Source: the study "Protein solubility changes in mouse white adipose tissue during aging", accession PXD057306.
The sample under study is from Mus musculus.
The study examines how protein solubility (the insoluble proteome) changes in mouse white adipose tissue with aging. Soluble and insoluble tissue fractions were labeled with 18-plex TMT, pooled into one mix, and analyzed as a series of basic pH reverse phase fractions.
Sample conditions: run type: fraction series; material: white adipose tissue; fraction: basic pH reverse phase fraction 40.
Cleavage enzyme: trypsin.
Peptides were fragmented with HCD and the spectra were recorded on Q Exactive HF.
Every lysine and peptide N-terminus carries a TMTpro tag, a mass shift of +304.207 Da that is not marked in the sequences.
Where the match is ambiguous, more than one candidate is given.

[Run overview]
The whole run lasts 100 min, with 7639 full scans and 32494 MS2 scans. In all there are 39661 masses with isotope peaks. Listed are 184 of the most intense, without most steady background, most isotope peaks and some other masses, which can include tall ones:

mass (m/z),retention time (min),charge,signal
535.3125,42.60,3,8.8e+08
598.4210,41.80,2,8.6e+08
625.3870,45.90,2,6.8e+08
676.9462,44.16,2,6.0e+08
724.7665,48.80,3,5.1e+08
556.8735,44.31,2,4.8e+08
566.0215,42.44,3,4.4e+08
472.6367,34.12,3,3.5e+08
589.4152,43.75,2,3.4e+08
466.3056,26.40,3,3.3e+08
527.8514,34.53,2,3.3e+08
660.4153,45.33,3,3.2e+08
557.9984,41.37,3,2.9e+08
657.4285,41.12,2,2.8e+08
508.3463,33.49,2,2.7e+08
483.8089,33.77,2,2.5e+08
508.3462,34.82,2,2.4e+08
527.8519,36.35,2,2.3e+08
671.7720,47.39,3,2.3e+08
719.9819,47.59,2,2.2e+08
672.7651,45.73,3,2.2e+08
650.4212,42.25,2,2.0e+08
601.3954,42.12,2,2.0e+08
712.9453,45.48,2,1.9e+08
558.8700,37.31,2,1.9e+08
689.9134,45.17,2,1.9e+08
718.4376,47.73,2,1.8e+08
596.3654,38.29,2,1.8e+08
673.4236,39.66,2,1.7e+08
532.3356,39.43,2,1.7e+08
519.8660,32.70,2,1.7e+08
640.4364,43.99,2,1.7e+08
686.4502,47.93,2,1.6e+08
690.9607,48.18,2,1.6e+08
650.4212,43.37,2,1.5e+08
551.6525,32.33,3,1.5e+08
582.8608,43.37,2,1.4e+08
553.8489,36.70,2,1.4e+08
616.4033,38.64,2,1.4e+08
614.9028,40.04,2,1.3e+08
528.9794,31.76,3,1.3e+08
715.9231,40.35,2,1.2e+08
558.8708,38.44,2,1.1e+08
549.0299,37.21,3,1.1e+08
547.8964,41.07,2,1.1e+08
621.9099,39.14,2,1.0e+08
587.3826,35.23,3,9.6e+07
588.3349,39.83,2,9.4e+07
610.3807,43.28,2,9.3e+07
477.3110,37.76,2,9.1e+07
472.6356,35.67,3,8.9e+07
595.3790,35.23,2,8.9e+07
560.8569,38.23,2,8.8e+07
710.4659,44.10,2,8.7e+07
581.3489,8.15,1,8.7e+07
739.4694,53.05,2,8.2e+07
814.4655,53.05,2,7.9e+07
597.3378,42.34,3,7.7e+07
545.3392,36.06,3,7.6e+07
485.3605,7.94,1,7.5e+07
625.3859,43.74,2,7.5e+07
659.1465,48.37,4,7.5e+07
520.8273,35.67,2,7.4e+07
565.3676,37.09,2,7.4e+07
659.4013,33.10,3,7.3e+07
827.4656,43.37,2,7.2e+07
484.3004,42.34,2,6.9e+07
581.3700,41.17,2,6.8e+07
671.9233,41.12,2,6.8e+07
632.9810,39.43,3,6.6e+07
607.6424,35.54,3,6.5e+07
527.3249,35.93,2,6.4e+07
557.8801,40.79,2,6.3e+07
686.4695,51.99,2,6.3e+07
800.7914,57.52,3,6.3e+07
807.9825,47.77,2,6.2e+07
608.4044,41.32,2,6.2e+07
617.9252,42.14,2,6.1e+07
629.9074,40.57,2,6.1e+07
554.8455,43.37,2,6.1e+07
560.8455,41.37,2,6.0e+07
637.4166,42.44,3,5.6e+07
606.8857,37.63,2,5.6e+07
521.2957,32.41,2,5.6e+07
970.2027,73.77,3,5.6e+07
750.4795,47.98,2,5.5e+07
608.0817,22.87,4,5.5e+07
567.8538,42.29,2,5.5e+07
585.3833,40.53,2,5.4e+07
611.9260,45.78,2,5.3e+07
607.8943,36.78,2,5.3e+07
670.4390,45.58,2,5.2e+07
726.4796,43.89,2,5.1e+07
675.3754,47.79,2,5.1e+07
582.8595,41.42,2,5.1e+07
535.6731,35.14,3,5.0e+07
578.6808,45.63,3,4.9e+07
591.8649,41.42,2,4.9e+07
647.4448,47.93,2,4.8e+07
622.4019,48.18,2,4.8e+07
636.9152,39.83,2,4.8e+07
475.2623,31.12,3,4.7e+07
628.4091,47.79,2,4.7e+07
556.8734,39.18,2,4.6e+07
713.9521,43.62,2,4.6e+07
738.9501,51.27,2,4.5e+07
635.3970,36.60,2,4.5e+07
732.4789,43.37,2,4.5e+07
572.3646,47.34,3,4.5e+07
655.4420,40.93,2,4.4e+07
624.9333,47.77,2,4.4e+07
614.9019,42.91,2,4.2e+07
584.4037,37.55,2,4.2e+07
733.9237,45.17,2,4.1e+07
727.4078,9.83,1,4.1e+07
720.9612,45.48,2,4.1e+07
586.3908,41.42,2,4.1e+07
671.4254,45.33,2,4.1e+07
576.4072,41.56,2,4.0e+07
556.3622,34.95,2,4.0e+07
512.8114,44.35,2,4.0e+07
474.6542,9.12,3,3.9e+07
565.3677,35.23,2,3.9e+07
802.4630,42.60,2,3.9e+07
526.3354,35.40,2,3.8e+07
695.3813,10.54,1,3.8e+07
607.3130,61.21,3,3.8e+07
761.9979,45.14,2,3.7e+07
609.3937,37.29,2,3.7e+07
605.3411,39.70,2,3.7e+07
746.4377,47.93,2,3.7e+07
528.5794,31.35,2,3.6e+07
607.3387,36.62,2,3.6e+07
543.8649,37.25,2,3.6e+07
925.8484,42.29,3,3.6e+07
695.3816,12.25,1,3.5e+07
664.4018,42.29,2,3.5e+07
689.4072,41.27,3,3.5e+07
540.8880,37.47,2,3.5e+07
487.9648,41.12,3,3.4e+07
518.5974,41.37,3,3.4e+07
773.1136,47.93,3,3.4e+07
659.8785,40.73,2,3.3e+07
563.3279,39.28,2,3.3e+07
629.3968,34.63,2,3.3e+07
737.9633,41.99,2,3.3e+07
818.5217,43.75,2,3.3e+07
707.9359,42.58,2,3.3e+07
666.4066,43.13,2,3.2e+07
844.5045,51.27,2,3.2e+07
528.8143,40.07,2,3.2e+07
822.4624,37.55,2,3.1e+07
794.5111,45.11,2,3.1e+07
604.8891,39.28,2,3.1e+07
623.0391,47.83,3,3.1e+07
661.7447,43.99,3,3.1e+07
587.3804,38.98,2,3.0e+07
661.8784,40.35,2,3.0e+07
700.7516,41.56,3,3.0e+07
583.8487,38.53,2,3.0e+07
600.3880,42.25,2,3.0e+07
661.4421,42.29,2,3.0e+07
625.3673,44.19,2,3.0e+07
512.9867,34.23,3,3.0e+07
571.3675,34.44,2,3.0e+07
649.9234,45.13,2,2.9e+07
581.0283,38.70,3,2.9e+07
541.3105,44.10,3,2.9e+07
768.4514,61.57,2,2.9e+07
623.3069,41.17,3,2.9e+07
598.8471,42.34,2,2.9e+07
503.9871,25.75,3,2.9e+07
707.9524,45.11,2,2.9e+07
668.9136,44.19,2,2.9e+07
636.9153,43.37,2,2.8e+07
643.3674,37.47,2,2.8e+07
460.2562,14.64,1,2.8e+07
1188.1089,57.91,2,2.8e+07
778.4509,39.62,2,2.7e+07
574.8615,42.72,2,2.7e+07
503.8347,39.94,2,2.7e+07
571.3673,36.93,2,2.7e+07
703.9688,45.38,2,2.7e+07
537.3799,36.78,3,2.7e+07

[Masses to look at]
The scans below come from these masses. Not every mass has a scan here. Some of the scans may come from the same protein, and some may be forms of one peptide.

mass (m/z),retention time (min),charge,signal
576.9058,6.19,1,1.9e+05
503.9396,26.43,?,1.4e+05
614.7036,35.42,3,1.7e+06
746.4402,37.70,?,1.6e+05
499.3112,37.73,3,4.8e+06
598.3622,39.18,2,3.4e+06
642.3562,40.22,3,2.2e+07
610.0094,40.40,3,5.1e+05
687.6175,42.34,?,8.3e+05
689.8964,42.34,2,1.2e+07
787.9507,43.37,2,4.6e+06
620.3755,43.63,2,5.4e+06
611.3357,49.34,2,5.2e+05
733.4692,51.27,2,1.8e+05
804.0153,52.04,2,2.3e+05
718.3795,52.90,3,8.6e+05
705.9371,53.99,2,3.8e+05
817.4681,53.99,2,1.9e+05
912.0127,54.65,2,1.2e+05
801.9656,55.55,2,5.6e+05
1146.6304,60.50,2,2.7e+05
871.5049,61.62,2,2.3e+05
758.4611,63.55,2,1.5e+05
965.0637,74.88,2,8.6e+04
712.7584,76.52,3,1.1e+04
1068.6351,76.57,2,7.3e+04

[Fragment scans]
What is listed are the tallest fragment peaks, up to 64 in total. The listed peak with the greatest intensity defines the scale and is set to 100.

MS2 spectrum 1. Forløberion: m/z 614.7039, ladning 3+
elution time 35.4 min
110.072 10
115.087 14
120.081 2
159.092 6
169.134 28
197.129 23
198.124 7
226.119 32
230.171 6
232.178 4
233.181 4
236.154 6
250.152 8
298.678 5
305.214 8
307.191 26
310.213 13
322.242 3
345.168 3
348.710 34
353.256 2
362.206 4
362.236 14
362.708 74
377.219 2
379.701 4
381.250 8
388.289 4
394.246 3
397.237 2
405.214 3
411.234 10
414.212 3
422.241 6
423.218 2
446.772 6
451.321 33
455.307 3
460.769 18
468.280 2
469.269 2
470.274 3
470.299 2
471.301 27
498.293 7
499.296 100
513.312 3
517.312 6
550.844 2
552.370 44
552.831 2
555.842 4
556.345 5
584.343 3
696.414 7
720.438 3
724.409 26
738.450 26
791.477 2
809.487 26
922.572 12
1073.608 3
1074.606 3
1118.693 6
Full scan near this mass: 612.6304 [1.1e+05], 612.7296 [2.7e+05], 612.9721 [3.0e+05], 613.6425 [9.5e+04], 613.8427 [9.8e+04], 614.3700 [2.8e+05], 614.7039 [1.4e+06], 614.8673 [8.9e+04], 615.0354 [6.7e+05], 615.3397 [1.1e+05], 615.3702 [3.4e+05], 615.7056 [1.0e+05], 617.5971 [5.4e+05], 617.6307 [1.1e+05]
Ranked matches:
1. GHPQPVIAWTK, probability 99%
From: Peroxidasin homolog (Pxdn, Q3UQ28)
Fragment assignments: 499.296 [b2], 362.708 [b4^2], 552.370 [y2], 451.321 [y1], 226.119 [PQ internal], 169.134 [PV-CO internal], 471.301 [a2], 738.450 [y3], 724.409 [b4], 809.487 [y4], 197.129 [PV internal], 460.769 [b6^2], 362.236 [b1], 310.213 [PVI internal], 922.572 [y5], 110.072 [imm H], 411.234 [b5^2], 381.250 [PVIA internal], 305.214 [cleaved tag], 250.152 [b2^2], 696.414 [a4], 198.124 [PQ-CO internal], 422.241 [PQPV internal], 517.312 [b7^2], 159.092 [imm W], 1118.693 [y7], 298.678 [b3^2], 720.438 [y3-H2O], 550.844 [y7-H2O^2], 552.831 [b8^2], 791.477 [y4-H2O]

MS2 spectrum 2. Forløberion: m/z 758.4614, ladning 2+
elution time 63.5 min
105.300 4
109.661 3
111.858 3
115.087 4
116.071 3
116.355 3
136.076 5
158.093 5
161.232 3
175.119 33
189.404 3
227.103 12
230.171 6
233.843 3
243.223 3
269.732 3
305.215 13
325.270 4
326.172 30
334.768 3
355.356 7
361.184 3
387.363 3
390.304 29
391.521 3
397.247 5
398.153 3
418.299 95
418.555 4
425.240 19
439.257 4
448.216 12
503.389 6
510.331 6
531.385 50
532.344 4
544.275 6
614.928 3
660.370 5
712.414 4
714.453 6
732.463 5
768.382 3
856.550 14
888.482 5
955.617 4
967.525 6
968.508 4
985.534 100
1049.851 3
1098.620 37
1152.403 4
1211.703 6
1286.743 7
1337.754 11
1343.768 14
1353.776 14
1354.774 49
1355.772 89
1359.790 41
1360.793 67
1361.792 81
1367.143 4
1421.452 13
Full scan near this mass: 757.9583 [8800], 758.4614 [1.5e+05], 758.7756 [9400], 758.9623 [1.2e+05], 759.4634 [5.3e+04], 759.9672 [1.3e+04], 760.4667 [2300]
Ranked matches:
1. LIPEVVLSGER, probability 99%
From: Integrin alpha-7 (Itga7, Q61738)
Fragment assignments: 985.534 [y9], 418.299 [b1], 531.385 [b2], 1098.620 [y10], 175.119 [y1], 326.172 [PEV internal], 390.304 [a1], 425.240 [PEVV internal], 856.550 [b5], 305.215 [cleaved tag], 448.216 [y4], 227.103 [PE internal], 544.275 [y5-NH3], 503.389 [a2], 967.525 [y9-H2O], 888.482 [y8], 660.370 [y6], 158.093 [y1-NH3], 439.257 [IPEV internal], 968.508 [y9-NH3], 955.617 [b6], 361.184 [y3]

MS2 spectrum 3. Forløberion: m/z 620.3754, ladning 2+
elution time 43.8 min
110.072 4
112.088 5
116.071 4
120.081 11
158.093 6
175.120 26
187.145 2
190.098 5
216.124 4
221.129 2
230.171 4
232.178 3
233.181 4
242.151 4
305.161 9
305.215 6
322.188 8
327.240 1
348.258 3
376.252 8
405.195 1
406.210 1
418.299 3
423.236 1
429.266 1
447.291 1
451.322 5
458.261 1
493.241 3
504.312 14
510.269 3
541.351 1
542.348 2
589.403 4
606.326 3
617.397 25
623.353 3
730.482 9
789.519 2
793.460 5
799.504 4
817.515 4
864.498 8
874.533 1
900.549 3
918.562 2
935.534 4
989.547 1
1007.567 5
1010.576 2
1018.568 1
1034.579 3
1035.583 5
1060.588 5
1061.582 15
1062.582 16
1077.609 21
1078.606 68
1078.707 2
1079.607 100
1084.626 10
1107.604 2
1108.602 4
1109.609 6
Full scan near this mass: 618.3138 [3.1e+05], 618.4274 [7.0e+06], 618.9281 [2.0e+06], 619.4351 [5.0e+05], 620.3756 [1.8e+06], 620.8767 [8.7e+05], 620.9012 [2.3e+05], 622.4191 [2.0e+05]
Ranked matches:
1. AAGLLSTFR, probability 99%
From: Collagen alpha-1(XV) chain (Col15a1, O35206)
Fragment assignments: 175.120 [y1], 617.397 [b4], 504.312 [b3], 120.081 [imm F], 305.161 [y2-NH3], 730.482 [b5], 376.252 [b1], 322.188 [y2], 864.498 [y8], 305.215 [cleaved tag], 158.093 [y1-NH3], 793.460 [y7], 112.088 [imm R-NH3], 799.504 [b6-H2O], 817.515 [b6], 589.403 [a4], 242.151 [AGL internal], 623.353 [y5], 510.269 [y4], 348.258 [a1], 606.326 [y5-NH3], 900.549 [b7-H2O], 493.241 [y4-NH3], 918.562 [b7], 789.519 [a6], 423.236 [y3], 447.291 [b2], 406.210 [y3-NH3]

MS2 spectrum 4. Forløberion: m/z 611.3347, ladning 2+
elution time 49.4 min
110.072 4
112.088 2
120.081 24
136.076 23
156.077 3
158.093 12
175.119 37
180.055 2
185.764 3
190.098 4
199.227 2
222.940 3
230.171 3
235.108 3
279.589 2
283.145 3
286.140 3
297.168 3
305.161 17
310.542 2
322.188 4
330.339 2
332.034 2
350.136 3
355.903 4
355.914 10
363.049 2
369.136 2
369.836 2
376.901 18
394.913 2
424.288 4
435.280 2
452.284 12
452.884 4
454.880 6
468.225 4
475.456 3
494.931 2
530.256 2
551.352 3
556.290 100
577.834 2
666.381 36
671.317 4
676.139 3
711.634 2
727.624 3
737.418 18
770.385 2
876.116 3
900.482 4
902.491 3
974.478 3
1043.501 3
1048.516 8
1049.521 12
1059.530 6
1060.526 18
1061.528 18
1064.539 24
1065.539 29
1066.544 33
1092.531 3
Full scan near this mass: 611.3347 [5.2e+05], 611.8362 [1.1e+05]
Ranked matches:
1. FVDAYFR, probability 99%
From: Acetyl-coenzyme A synthetase 2-like, mitochondrial (Acss1, Q99NB1)
Fragment assignments: 556.290 [y4], 175.119 [y1], 666.381 [b3], 120.081 [imm F], 136.076 [imm Y], 737.418 [b4], 305.161 [y2-NH3], 452.284 [b1], 158.093 [y1-NH3], 322.188 [y2], 468.225 [y3-NH3], 671.317 [y5], 900.482 [b5], 424.288 [a1], 235.108 [AY internal], 350.136 [DAY internal], 286.140 [VDA internal], 551.352 [b2], 770.385 [y6], 112.088 [imm R-NH3]

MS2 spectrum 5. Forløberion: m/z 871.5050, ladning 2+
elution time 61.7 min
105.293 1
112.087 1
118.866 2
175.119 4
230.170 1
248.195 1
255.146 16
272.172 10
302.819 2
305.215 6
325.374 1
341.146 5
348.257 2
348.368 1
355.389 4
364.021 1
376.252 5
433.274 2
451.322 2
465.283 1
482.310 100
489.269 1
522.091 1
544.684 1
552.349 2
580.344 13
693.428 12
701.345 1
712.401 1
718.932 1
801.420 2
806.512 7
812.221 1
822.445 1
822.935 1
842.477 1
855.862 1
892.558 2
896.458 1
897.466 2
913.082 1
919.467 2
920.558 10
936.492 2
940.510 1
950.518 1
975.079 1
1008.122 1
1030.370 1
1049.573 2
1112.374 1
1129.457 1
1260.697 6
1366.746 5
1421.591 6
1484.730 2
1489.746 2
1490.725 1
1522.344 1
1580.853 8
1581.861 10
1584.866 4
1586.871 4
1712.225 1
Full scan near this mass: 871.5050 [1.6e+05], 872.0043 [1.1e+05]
Ranked matches:
1. AGFLINPQDPIPR, probability 99%
From: Nesprin-3 (Syne3, Q4FZC9)
Fragment assignments: 482.310 [y4], 255.146 [y2-NH3], 580.344 [b3], 693.428 [b4], 272.172 [y2], 920.558 [b6], 806.512 [b5], 1260.697 [b9], 305.215 [cleaved tag], 376.252 [b1], 341.146 [PQD internal], 1366.746 [y12], 175.119 [y1], 433.274 [b2], 919.467 [y8-NH3], 348.257 [a1], 1049.573 [y9], 936.492 [y8], 552.349 [a3], 892.558 [a6], 465.283 [y4-NH3], 822.445 [y7], 112.087 [imm R-NH3]

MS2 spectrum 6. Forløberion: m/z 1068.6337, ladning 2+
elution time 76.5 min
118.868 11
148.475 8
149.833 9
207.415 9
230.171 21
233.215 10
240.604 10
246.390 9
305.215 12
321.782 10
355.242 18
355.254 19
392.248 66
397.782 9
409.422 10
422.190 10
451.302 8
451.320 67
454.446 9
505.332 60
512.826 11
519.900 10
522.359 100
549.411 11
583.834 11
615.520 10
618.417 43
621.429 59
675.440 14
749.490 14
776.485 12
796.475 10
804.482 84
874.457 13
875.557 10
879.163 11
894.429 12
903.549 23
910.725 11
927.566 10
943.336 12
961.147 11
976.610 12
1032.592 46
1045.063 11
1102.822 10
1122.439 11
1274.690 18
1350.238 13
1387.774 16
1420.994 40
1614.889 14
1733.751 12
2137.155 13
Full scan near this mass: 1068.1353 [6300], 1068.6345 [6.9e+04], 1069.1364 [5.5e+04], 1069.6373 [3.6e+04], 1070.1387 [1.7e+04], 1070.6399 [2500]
Ranked matches:
1. SLLGEVEQNLQVAK, probability 99%
From: a variant or close relative of Periplakin (Ppl, Q9R269)
Fragment assignments: 522.359 [y2], 804.482 [b5], 451.320 [y1], 392.248 [b1], 505.332 [b2], 621.429 [y3], 1032.592 [b7], 618.417 [b3], 903.549 [b6], 1274.690 [b9], 1387.774 [b10], 675.440 [b4], 749.490 [y4], 776.485 [a5], 976.610 [y6], 305.215 [cleaved tag], 875.557 [a6]

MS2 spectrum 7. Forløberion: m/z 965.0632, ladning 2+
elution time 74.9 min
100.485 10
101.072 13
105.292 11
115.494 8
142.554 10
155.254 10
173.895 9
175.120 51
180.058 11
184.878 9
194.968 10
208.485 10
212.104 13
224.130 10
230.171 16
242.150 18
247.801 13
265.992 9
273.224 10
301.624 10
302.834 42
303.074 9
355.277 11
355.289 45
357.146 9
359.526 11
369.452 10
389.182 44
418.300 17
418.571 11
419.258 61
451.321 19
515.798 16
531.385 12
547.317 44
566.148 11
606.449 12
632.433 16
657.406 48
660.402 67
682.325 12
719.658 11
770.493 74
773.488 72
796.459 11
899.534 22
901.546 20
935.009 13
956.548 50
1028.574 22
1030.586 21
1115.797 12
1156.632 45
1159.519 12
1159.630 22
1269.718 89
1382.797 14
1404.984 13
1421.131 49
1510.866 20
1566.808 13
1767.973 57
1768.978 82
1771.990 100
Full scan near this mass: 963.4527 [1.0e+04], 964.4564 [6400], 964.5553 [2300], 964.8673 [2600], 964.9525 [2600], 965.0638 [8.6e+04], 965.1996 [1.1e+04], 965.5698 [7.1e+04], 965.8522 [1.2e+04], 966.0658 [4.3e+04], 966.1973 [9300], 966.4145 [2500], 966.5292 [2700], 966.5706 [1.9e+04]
Ranked matches:
1. NQLLQEELGALQLR, probability 99%
From: Periplakin (Ppl, Q9R269)
Fragment assignments: 1269.718 [y11], 770.493 [y7], 773.488 [b4], 660.402 [b3], 419.258 [b1], 175.120 [y1], 956.548 [parent-NH3^2], 657.406 [y6], 1156.632 [y10], 547.317 [b2], 1028.574 [y9], 1159.630 [b7], 899.534 [y8], 1030.586 [b6], 901.546 [b5], 1510.866 [y13], 242.150 [QL internal], 1382.797 [y12], 101.072 [imm Q]

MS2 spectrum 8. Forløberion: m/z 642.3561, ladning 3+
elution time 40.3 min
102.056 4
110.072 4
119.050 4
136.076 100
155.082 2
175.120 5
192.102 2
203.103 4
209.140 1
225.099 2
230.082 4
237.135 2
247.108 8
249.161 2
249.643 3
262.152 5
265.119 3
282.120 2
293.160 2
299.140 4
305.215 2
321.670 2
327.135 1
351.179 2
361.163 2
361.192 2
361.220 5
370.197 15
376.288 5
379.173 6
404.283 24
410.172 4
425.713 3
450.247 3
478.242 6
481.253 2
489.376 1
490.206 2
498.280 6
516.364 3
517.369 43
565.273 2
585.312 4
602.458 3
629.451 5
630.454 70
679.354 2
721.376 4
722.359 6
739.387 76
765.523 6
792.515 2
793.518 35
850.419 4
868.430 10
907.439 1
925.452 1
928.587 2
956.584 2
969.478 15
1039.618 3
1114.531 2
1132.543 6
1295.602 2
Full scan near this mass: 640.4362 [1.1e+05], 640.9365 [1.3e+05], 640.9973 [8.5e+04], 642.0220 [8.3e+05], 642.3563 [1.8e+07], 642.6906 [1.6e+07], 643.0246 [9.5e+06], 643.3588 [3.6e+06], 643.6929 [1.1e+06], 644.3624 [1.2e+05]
Ranked matches:
1. VILYYTEPGSHVSR, probability 99%
From: Collagen alpha-1(XV) chain (Col15a1, O35206)
Fragment assignments: 136.076 [imm Y], 739.387 [y7], 630.454 [b3], 517.369 [b2], 793.518 [b4], 404.283 [b1], 969.478 [y9], 370.197 [y7^2], 868.430 [y8], 247.108 [YT-H2O internal], 1132.543 [y10], 498.280 [y4], 765.523 [a4], 478.242 [PGSHV internal], 379.173 [PGSH internal], 722.359 [y7-NH3], 376.288 [a1], 175.120 [y1], 361.220 [y3], 262.152 [y2], 102.056 [imm E], 585.312 [y5], 850.419 [y8-H2O], 721.376 [y7-H2O], 299.140 [YY-CO internal], 110.072 [imm H], 602.458 [a3], 425.713 [y8-H2O^2], 265.119 [YT internal], 249.643 [y4^2], 1039.618 [b6-H2O], 956.584 [b5], 565.273 [PGSHVS internal], 928.587 [a5], 361.192 [y7-H2O^2], 1295.602 [y11], 237.135 [HV internal], 305.215 [cleaved tag], 321.670 [y6^2], 293.160 [y5^2], 155.082 [PG internal], 225.099 [SH internal], 1114.531 [y10-H2O], 481.253 [y4-NH3], 282.120 [GSH internal], 489.376 [a2], 209.140 [HV-CO internal], 327.135 [YY internal]

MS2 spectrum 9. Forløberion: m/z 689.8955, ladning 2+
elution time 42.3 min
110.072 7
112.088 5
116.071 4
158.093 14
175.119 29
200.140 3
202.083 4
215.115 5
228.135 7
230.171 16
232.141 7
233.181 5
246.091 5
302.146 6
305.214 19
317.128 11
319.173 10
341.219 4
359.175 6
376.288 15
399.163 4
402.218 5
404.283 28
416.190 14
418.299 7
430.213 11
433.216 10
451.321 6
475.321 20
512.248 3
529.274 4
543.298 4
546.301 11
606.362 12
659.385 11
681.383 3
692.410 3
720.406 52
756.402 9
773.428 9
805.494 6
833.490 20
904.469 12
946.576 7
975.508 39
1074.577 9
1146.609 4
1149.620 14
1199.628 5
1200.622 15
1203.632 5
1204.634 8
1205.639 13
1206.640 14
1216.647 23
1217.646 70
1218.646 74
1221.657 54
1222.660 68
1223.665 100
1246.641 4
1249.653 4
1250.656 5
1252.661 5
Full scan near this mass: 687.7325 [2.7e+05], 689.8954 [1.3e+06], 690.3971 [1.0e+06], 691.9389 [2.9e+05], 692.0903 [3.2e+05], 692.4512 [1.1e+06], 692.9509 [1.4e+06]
Ranked matches:
1. VAMNILNSGR, probability 99%
From: Complex I assembly factor ACAD9, mitochondrial (Acad9, Q8JZN5)
Fragment assignments: 720.406 [b4], 975.508 [y9], 175.119 [y1], 404.283 [b1], 833.490 [b5], 475.321 [b2], 305.214 [cleaved tag], 376.288 [a1], 416.190 [y4-NH3], 158.093 [y1-NH3], 904.469 [y8], 606.362 [b3], 546.301 [y5], 317.128 [AMN internal], 659.385 [y6], 430.213 [AMNI internal], 319.173 [y3], 433.216 [y4], 756.402 [y7-NH3], 773.428 [y7], 232.141 [y2], 946.576 [b6], 359.175 [MNI internal], 805.494 [a5], 302.146 [y3-NH3], 112.088 [imm R-NH3], 215.115 [y2-NH3], 341.219 [NIL internal], 529.274 [y5-NH3], 692.410 [a4], 681.383 [parent-NH3^2]

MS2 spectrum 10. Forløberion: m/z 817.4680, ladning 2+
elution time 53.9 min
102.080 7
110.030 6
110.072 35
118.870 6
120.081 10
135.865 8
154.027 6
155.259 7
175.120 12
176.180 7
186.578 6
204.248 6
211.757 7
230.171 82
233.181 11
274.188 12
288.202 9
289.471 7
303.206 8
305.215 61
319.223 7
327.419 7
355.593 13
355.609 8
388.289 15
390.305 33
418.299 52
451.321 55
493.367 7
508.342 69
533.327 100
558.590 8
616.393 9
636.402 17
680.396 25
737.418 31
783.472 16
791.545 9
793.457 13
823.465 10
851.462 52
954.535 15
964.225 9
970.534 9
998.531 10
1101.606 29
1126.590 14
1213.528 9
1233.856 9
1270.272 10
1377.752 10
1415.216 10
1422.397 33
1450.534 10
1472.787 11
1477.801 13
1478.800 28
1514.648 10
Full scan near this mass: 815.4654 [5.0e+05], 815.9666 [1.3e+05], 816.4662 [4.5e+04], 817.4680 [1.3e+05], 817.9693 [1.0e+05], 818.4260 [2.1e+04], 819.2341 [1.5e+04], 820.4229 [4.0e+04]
Ranked matches:
1. LDFGNFQGK, probability 99%
From: Gamma-glutamylcyclotransferase (Ggct, Q9D7X8)
Fragment assignments: 533.327 [b2], 508.342 [y2], 305.215 [cleaved tag], 451.321 [y1], 418.299 [b1], 851.462 [b5], 390.305 [a1], 737.418 [b4], 1101.606 [y7], 680.396 [b3], 636.402 [y3], 783.472 [y4], 954.535 [y6], 1126.590 [b7], 998.531 [b6], 823.465 [a5], 120.081 [imm F], 970.534 [a6]

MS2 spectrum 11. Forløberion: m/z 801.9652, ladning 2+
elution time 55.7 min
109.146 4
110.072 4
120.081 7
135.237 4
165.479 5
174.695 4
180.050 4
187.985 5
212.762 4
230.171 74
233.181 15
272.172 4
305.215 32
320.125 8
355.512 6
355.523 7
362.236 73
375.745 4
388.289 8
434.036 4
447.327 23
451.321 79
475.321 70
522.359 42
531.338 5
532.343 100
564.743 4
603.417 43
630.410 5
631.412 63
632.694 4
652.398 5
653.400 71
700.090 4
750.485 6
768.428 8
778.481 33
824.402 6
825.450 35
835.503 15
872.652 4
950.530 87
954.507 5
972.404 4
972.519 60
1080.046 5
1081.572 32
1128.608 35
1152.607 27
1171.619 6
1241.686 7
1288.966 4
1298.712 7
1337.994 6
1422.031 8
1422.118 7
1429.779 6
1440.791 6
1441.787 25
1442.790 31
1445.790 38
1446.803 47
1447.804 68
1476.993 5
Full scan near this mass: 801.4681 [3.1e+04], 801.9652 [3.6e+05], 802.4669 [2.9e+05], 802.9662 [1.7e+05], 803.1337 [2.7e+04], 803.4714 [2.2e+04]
Ranked matches:
1. GIGVFGDMAK, probability 99%
From: Methionine--tRNA ligase, cytoplasmic (Mars1, Q68FL6)
Fragment assignments: 532.343 [b3], 950.530 [b7], 451.321 [y1], 362.236 [b1], 653.400 [y3], 475.321 [b2], 631.412 [b4], 972.519 [y6], 603.417 [a4], 522.359 [y2], 1128.608 [y8], 825.450 [y5], 778.481 [b5], 1081.572 [b8], 305.215 [cleaved tag], 1152.607 [b9], 447.327 [a2], 835.503 [b6], 320.125 [FGD internal], 768.428 [y4], 120.081 [imm F], 1241.686 [y9], 750.485 [a5], 954.507 [y6-H2O]

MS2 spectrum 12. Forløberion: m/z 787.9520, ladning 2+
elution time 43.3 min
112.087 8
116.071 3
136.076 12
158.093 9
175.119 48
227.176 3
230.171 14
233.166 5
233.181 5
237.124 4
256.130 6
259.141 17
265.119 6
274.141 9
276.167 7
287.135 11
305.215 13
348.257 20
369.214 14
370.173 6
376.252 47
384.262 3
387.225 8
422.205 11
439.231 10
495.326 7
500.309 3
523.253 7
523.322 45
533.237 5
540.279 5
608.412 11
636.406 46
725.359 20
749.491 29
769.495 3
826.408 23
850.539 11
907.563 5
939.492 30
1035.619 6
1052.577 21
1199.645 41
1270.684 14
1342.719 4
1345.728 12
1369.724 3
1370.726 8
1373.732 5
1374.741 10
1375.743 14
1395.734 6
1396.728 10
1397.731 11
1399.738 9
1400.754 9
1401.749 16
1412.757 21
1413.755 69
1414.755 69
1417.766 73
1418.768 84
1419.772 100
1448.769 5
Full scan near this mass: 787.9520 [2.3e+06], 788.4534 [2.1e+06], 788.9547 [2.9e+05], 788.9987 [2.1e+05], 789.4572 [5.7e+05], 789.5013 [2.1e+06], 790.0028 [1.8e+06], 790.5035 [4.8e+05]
Ranked matches:
1. AFIITGQTYTR, probability 99%
From: Adenylosuccinate lyase (Adsl, P54822)
Fragment assignments: 175.119 [y1], 376.252 [b1], 636.406 [b3], 523.322 [b2], 1199.645 [y10], 939.492 [y8], 749.491 [b4], 826.408 [y7], 1052.577 [y9], 348.257 [a1], 725.359 [y6], 259.141 [y2-NH3], 305.215 [cleaved tag], 136.076 [imm Y], 422.205 [y3-NH3], 850.539 [b5], 287.135 [TGQ internal], 608.412 [a3], 439.231 [y3], 158.093 [y1-NH3], 112.087 [imm R-NH3], 495.326 [a2], 276.167 [y2], 523.253 [y4-NH3], 1035.619 [b7], 265.119 [TY internal], 907.563 [b6], 540.279 [y4], 237.124 [TY-CO internal], 227.176 [II internal]

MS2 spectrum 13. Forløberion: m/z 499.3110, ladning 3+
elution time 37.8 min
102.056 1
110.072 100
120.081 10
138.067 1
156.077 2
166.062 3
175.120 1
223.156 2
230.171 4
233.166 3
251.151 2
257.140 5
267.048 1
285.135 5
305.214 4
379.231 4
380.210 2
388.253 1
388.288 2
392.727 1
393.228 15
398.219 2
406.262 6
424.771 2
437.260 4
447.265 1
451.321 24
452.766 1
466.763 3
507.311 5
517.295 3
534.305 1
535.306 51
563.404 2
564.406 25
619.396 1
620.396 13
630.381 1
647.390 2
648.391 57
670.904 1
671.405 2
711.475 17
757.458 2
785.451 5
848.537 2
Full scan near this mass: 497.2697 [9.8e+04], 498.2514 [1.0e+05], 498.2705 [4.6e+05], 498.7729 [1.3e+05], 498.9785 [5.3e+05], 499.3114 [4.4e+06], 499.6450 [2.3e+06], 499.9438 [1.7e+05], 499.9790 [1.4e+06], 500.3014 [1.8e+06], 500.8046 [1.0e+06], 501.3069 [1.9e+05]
Ranked matches:
1. TEIHFLK, probability 99%
From: Integrin alpha-7 (Itga7, Q61738)
Fragment assignments: 110.072 [imm H], 648.391 [b3], 535.306 [b2], 564.406 [y2], 451.321 [y1], 711.475 [y3], 393.228 [b4^2], 620.396 [a3], 120.081 [imm F], 406.262 [b1], 507.311 [a2], 785.451 [b4], 285.135 [HF internal], 257.140 [HF-CO internal], 305.214 [cleaved tag], 517.295 [b2-H2O], 466.763 [b5^2], 251.151 [IH internal], 398.219 [IHF internal], 757.458 [a4], 848.537 [y4], 223.156 [IH-CO internal], 424.771 [y4^2], 102.056 [imm E], 630.381 [b3-H2O]

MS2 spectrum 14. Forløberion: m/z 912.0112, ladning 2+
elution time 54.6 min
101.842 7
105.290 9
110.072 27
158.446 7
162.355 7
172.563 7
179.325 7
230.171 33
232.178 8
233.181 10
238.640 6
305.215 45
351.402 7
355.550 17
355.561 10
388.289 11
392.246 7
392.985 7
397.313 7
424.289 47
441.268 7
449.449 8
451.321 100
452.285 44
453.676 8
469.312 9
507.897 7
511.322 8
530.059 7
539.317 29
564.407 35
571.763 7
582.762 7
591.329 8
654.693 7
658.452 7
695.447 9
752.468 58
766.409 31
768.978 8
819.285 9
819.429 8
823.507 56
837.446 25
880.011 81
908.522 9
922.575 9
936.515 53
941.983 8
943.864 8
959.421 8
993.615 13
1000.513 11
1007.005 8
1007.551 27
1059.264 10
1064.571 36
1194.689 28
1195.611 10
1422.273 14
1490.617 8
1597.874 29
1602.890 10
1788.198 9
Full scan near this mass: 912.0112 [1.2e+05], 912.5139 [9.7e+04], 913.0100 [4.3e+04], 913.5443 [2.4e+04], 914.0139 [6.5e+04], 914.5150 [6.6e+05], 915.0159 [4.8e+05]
Ranked matches:
1. FSM[+15.9949]GSAVAGMLK, probability 99%
From: Complex I assembly factor ACAD9, mitochondrial (Acad9, Q8JZN5)
Fragment assignments: 451.321 [y1], 880.011 [parent-CH4SO^2], 752.468 [y4], 823.507 [y5], 936.515 [b7-CH4SO], 424.289 [a1], 305.215 [cleaved tag], 452.285 [b1], 1064.571 [b9-CH4SO], 564.407 [y2], 766.409 [b5-CH4SO], 539.317 [b2], 1007.551 [b8-CH4SO], 837.446 [b6-CH4SO], 993.615 [y7], 1000.513 [b7], 1195.611 [b10-CH4SO], 922.575 [y6], 695.447 [y3], 511.322 [a2]

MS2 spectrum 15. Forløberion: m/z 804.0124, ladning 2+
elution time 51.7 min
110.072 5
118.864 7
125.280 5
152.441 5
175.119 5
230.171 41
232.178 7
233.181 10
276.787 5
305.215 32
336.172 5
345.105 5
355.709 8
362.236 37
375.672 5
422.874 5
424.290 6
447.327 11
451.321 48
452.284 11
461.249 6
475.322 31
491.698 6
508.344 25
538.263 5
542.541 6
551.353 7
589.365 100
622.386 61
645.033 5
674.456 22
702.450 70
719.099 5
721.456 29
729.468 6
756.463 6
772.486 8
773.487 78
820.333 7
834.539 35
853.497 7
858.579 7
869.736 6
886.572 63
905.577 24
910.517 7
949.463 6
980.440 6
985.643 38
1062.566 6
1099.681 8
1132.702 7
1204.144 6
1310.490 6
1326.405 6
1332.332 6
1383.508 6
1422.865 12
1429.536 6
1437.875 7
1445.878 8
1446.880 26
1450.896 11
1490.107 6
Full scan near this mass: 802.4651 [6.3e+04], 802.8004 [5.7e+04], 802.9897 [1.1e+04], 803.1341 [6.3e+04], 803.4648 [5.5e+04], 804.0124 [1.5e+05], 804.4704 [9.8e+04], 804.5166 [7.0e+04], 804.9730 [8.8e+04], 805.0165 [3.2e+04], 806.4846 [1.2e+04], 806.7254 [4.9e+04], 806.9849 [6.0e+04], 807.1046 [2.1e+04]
Ranked matches:
1. GINIALVNGK, probability 99%
From: Protein FAM3C (Fam3c, Q91VU0)
Fragment assignments: 589.365 [b3], 773.487 [b5], 702.450 [b4], 886.572 [b6], 622.386 [y3], 451.321 [y1], 985.643 [b7], 362.236 [b1], 834.539 [y5], 305.215 [cleaved tag], 475.322 [b2], 721.456 [y4], 508.344 [y2], 905.577 [y6], 674.456 [a4], 447.327 [a2], 1099.681 [b8], 858.579 [a6], 1132.702 [y8], 756.463 [b5-NH3]

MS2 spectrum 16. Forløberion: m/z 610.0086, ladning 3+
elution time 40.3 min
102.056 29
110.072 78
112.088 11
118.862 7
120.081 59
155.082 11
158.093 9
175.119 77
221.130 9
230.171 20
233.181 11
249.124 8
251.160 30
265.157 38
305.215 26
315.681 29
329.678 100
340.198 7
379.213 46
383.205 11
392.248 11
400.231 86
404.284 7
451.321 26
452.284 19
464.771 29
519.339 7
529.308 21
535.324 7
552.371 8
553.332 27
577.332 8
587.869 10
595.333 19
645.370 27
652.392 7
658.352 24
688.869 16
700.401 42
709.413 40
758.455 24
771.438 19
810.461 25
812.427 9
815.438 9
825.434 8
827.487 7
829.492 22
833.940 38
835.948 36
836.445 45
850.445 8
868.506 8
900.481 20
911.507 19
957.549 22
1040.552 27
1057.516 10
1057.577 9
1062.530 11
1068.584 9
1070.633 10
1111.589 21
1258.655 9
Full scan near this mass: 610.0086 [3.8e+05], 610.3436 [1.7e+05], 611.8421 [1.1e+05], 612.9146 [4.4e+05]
Ranked matches:
1. FTFAETTGLRPGAR, probability 99%
From: Signal-induced proliferation-associated protein 1 (Sipa1, P46062)
Fragment assignments: 400.231 [y4], 175.119 [y1], 120.081 [imm F], 700.401 [b3], 709.413 [y7-NH3], 102.056 [imm E], 464.771 [y9^2], 1040.552 [y10-NH3], 553.332 [b2], 305.215 [cleaved tag], 810.461 [y8-NH3], 1111.589 [y11-NH3], 900.481 [b5], 771.438 [b4], 911.507 [y9-NH3], 452.284 [b1], 688.869 [y13^2], 112.088 [imm R-NH3], 383.205 [y4-NH3], 1057.577 [y10], 1258.655 [y12-NH3], 158.093 [y1-NH3], 652.392 [y6-NH3], 535.324 [b2-H2O], 827.487 [y8]

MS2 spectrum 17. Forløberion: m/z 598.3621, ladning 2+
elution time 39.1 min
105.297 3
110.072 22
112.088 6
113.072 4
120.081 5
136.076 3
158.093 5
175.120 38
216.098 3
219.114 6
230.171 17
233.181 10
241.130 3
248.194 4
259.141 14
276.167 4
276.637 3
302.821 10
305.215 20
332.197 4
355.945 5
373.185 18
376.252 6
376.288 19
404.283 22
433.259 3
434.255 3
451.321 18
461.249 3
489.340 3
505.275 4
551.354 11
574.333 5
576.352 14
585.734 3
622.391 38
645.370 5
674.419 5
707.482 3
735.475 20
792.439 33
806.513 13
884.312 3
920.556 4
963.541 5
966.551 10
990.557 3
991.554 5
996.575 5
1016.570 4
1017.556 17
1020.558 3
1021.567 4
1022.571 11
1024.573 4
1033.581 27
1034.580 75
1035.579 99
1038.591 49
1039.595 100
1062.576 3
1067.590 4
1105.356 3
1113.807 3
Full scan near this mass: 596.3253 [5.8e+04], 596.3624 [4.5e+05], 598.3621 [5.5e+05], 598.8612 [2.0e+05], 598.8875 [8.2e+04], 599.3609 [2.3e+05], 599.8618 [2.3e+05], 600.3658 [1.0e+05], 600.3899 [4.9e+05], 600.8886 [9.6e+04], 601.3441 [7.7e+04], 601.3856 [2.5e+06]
Ranked matches:
1. VFALANTR, probability 99%
From: Leiomodin-1 (Lmod1, Q8BVA4)
Fragment assignments: 622.391 [b3], 175.120 [y1], 792.439 [y7], 404.283 [b1], 305.215 [cleaved tag], 735.475 [b4], 376.288 [a1], 373.185 [y3-NH3], 259.141 [y2-NH3], 806.513 [b5], 551.354 [b2], 112.088 [imm R-NH3], 645.370 [y6], 120.081 [imm F], 158.093 [y1-NH3], 574.333 [y5], 332.197 [FAL internal], 276.167 [y2], 920.556 [b6], 461.249 [y4], 707.482 [a4]

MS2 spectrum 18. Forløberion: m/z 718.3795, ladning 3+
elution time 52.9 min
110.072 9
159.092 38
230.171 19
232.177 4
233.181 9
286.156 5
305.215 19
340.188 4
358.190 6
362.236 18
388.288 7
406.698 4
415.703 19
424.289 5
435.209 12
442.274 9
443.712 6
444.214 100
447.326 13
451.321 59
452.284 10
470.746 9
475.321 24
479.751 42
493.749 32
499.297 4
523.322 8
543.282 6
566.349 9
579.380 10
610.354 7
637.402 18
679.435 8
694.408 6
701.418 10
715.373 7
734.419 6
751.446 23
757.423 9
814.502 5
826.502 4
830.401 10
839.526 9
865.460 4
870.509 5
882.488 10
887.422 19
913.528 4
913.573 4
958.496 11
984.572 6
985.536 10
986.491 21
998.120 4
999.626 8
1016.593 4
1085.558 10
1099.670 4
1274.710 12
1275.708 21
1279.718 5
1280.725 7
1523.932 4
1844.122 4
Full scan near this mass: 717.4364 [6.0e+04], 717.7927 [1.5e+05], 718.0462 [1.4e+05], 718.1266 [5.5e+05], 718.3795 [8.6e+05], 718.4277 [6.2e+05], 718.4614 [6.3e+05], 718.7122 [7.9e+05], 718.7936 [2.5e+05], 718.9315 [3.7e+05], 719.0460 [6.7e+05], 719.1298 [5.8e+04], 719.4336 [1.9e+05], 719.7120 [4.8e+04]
Ranked matches:
1. HGTDDGVVWMNWK, probability 99%
From: Fibrinogen beta chain (Fgb, Q8K0E8)
Fragment assignments: 444.214 [b6^2], 451.321 [y1], 159.092 [imm W], 493.749 [b7^2], 751.446 [y3], 986.491 [b7], 415.703 [b5^2], 305.215 [cleaved tag], 887.422 [b6], 637.402 [y2], 435.209 [b6-H2O^2], 958.496 [a7], 882.488 [y4], 1085.558 [b8], 830.401 [b5], 110.072 [imm H], 442.274 [b1], 715.373 [b4], 543.282 [b8^2], 734.419 [y3-NH3], 358.190 [b4^2], 286.156 [VW internal], 499.297 [b2], 865.460 [y4-NH3], 406.698 [b5-H2O^2]

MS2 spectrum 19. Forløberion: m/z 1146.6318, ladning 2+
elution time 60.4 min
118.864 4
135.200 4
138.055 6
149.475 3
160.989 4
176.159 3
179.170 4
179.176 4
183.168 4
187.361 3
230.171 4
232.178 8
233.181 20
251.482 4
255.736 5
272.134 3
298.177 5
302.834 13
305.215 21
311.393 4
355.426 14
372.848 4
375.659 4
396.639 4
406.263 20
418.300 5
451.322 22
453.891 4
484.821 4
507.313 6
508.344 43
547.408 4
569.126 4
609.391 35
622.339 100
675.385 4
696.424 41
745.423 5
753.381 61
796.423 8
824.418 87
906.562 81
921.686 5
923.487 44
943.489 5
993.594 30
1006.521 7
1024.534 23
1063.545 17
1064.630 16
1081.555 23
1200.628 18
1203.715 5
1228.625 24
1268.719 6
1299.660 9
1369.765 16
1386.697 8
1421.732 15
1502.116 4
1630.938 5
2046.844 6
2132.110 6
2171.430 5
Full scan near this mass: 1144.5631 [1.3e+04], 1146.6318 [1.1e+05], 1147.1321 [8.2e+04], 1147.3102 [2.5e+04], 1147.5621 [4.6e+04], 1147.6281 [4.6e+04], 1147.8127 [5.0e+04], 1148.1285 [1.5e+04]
Ranked matches:
1. TTDMAVTGFASPLSTGK, probability 99%
From: Collagen alpha-1(XV) chain (Col15a1, O35206)
Fragment assignments: 622.339 [b3], 824.418 [b5], 906.562 [y6], 753.381 [b4], 923.487 [b6], 508.344 [y2], 696.424 [y4], 609.391 [y3], 993.594 [y7], 1228.625 [b9], 1024.534 [b7], 1081.555 [b8], 451.322 [y1], 305.215 [cleaved tag], 406.263 [b1], 1200.628 [a9], 1063.545 [b8-H2O], 1064.630 [y8], 1369.765 [y11], 1299.660 [b10], 796.423 [a5], 1386.697 [b11], 1006.521 [b7-H2O], 1268.719 [y10], 507.313 [b2], 298.177 [SPL internal]

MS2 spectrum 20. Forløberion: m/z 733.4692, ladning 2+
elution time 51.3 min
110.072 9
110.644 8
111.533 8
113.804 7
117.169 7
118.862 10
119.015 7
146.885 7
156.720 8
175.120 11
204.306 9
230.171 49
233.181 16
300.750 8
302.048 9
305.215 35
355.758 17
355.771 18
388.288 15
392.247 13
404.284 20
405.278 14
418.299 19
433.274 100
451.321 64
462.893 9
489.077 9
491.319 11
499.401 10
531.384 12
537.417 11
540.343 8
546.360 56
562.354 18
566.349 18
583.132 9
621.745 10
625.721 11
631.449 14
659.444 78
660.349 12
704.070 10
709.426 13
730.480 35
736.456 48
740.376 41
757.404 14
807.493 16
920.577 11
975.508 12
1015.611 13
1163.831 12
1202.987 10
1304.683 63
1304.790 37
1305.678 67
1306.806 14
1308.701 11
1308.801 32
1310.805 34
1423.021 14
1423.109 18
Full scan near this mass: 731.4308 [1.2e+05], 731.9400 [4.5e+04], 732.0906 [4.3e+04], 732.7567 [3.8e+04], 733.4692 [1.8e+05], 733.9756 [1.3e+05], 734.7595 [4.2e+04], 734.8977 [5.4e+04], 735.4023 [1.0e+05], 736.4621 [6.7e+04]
Ranked matches:
1. QLLAGLDK, probability 98%
From: Periplakin (Ppl, Q9R269)
Fragment assignments: 433.274 [b1], 659.444 [b3], 451.321 [y1], 546.360 [b2], 736.456 [y4], 730.480 [b4], 305.215 [cleaved tag], 566.349 [y2], 807.493 [y5], 631.449 [a3], 405.278 [a1], 1015.611 [b7], 920.577 [y6]

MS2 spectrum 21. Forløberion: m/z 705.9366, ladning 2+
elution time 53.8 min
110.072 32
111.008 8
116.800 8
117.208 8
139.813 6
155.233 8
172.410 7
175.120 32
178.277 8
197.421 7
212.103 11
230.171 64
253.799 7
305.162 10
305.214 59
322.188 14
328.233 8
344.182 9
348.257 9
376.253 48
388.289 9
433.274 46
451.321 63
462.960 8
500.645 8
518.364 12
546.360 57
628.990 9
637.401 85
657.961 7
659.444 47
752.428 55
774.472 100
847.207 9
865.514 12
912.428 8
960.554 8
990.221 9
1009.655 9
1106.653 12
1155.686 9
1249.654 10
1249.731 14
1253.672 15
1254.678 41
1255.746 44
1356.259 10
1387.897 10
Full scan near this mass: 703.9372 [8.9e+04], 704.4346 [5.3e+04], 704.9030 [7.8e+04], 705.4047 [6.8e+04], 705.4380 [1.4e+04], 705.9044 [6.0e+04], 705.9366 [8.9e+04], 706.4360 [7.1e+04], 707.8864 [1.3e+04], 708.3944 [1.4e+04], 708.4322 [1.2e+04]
Ranked matches:
1. AGLIDWK, probability 99%
From: Periplakin (Ppl, Q9R269)
Fragment assignments: 774.472 [b5], 637.401 [y2], 451.321 [y1], 305.214 [cleaved tag], 546.360 [b3], 752.428 [y3], 376.253 [b1], 659.444 [b4], 433.274 [b2], 865.514 [y4], 518.364 [a3], 348.257 [a1], 960.554 [b6]

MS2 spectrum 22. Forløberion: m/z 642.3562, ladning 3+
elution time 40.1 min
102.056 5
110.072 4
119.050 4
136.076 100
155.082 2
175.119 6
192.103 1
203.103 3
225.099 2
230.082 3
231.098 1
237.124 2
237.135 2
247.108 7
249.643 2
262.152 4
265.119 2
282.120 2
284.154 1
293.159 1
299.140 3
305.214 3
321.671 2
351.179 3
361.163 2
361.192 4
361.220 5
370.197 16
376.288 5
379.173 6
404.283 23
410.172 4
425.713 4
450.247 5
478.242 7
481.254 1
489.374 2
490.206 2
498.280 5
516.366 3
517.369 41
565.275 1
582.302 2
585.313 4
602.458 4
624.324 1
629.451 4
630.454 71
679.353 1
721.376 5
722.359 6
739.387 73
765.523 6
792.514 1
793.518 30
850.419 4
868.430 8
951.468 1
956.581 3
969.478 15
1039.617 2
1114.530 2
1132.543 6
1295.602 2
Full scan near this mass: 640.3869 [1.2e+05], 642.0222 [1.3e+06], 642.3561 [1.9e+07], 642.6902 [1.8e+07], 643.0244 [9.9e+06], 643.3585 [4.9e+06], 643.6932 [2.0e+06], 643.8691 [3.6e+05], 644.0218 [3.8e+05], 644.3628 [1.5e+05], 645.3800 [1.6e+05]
Same precursor as scan 8 and at about the same time. The peaks in common include that scan's y5^2, y6^2, y7, y7^2, y8, y9, y10 and y11.
Ranked matches:
1. VILYYTEPGSHVSR, probability 99%
From: Collagen alpha-1(XV) chain (Col15a1, O35206)
Fragment assignments: 136.076 [imm Y], 739.387 [y7], 630.454 [b3], 517.369 [b2], 793.518 [b4], 404.283 [b1], 370.197 [y7^2], 969.478 [y9], 868.430 [y8], 247.108 [YT-H2O internal], 478.242 [PGSHV internal], 765.523 [a4], 379.173 [PGSH internal], 1132.543 [y10], 722.359 [y7-NH3], 175.119 [y1], 102.056 [imm E], 361.220 [y3], 376.288 [a1], 498.280 [y4], 721.376 [y7-H2O], 585.313 [y5], 262.152 [y2], 110.072 [imm H], 602.458 [a3], 850.419 [y8-H2O], 361.192 [y7-H2O^2], 425.713 [y8-H2O^2], 956.581 [b5], 305.214 [cleaved tag], 203.103 [TE-CO internal], 237.135 [HV internal], 249.643 [y4^2], 489.374 [a2], 1039.617 [b6-H2O], 282.120 [GSH internal], 321.671 [y6^2], 155.082 [PG internal], 225.099 [SH internal], 237.124 [YT-CO internal], 1295.602 [y11], 1114.530 [y10-H2O], 265.119 [YT internal], 481.254 [y4-NH3], 624.324 [y6-H2O], 231.098 [TE internal], 293.159 [y5^2], 284.154 [y5-H2O^2], 951.468 [y9-H2O], 565.275 [PGSHVS internal]

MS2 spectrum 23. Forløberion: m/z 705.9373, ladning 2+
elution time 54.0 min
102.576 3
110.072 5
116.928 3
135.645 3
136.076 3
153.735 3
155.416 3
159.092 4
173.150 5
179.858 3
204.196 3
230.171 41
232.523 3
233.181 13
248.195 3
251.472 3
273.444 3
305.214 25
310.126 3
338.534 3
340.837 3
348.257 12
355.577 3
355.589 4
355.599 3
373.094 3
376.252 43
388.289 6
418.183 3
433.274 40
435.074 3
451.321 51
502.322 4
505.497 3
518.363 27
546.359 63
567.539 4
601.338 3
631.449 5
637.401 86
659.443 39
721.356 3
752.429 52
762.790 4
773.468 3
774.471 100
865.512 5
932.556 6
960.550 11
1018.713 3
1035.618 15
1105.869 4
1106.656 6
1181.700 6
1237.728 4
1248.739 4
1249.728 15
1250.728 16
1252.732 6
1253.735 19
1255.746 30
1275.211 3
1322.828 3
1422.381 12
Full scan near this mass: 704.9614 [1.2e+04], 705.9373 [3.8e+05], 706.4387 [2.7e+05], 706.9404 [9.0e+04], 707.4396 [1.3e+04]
The same precursor as scan 21 and at about the same time. Recurring here: scan 21's b3, b4, b5, b6, y1, y2, y3 and y4.
Ranked matches:
1. AGLIDWK, probability 99%
From: Periplakin (Ppl, Q9R269)
Fragment assignments: 774.471 [b5], 637.401 [y2], 546.359 [b3], 752.429 [y3], 451.321 [y1], 376.252 [b1], 433.274 [b2], 659.443 [b4], 518.363 [a3], 305.214 [cleaved tag], 1035.618 [y6], 348.257 [a1], 960.550 [b6], 932.556 [a6], 865.512 [y4], 631.449 [a4], 159.092 [imm W]

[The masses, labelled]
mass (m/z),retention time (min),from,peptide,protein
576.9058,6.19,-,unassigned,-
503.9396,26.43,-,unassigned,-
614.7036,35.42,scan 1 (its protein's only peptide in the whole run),GHPQPVIAWTK,Pxdn (rests on one peptide)
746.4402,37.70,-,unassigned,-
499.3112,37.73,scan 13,TEIHFLK,Itga7
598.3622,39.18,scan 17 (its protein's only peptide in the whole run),VFALANTR,Lmod1 (rests on one peptide)
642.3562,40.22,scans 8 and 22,VILYYTEPGSHVSR,Col15a1
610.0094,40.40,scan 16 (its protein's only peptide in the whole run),FTFAETTGLRPGAR,Sipa1 (rests on one peptide)
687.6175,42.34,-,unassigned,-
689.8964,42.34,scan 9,VAMNILNSGR,Acad9
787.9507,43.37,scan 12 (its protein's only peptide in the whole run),AFIITGQTYTR,Adsl (rests on one peptide)
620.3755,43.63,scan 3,AAGLLSTFR,Col15a1
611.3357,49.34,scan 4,FVDAYFR,Acss1
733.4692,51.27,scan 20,QLLAGLDK,Ppl
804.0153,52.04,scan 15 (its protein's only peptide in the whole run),GINIALVNGK,Fam3c (rests on one peptide)
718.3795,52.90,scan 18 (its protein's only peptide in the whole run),HGTDDGVVWMNWK,Fgb (rests on one peptide)
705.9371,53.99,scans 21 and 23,AGLIDWK,Ppl
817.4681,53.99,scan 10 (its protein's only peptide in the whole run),LDFGNFQGK,Ggct (rests on one peptide)
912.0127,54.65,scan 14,FSM[+15.9949]GSAVAGMLK,Acad9
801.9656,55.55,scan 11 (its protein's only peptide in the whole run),GIGVFGDMAK,Mars1 (rests on one peptide)
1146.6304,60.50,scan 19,TTDMAVTGFASPLSTGK,Col15a1
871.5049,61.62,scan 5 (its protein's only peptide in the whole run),AGFLINPQDPIPR,Syne3 (rests on one peptide)
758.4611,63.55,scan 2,LIPEVVLSGER,Itga7
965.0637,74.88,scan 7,NQLLQEELGALQLR,Ppl
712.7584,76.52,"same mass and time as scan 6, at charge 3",SLLGEVEQNLQVAK,a variant or close relative of Ppl
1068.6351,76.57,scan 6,SLLGEVEQNLQVAK,a variant or close relative of Ppl

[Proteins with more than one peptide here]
- Scans 2 and 13: 2 peptides of Integrin alpha-7 (Itga7, Q61738). These scans cover residues 349-359 and 672-678 of its 1179 residues.
- Scans 3, 8, 19 and 22: 3 peptides of Collagen alpha-1(XV) chain (Col15a1, O35206). These scans cover residues 134-147, 1222-1230 and 1323-1339 of its 1367 residues.
- Scans 6, 7, 20, 21 and 23: 4 peptides of Periplakin (Ppl, Q9R269) or of its close relatives.
- Scans 9 and 14: 2 peptides of Complex I assembly factor ACAD9, mitochondrial (Acad9, Q8JZN5). These scans cover residues 299-320 of its 625 residues.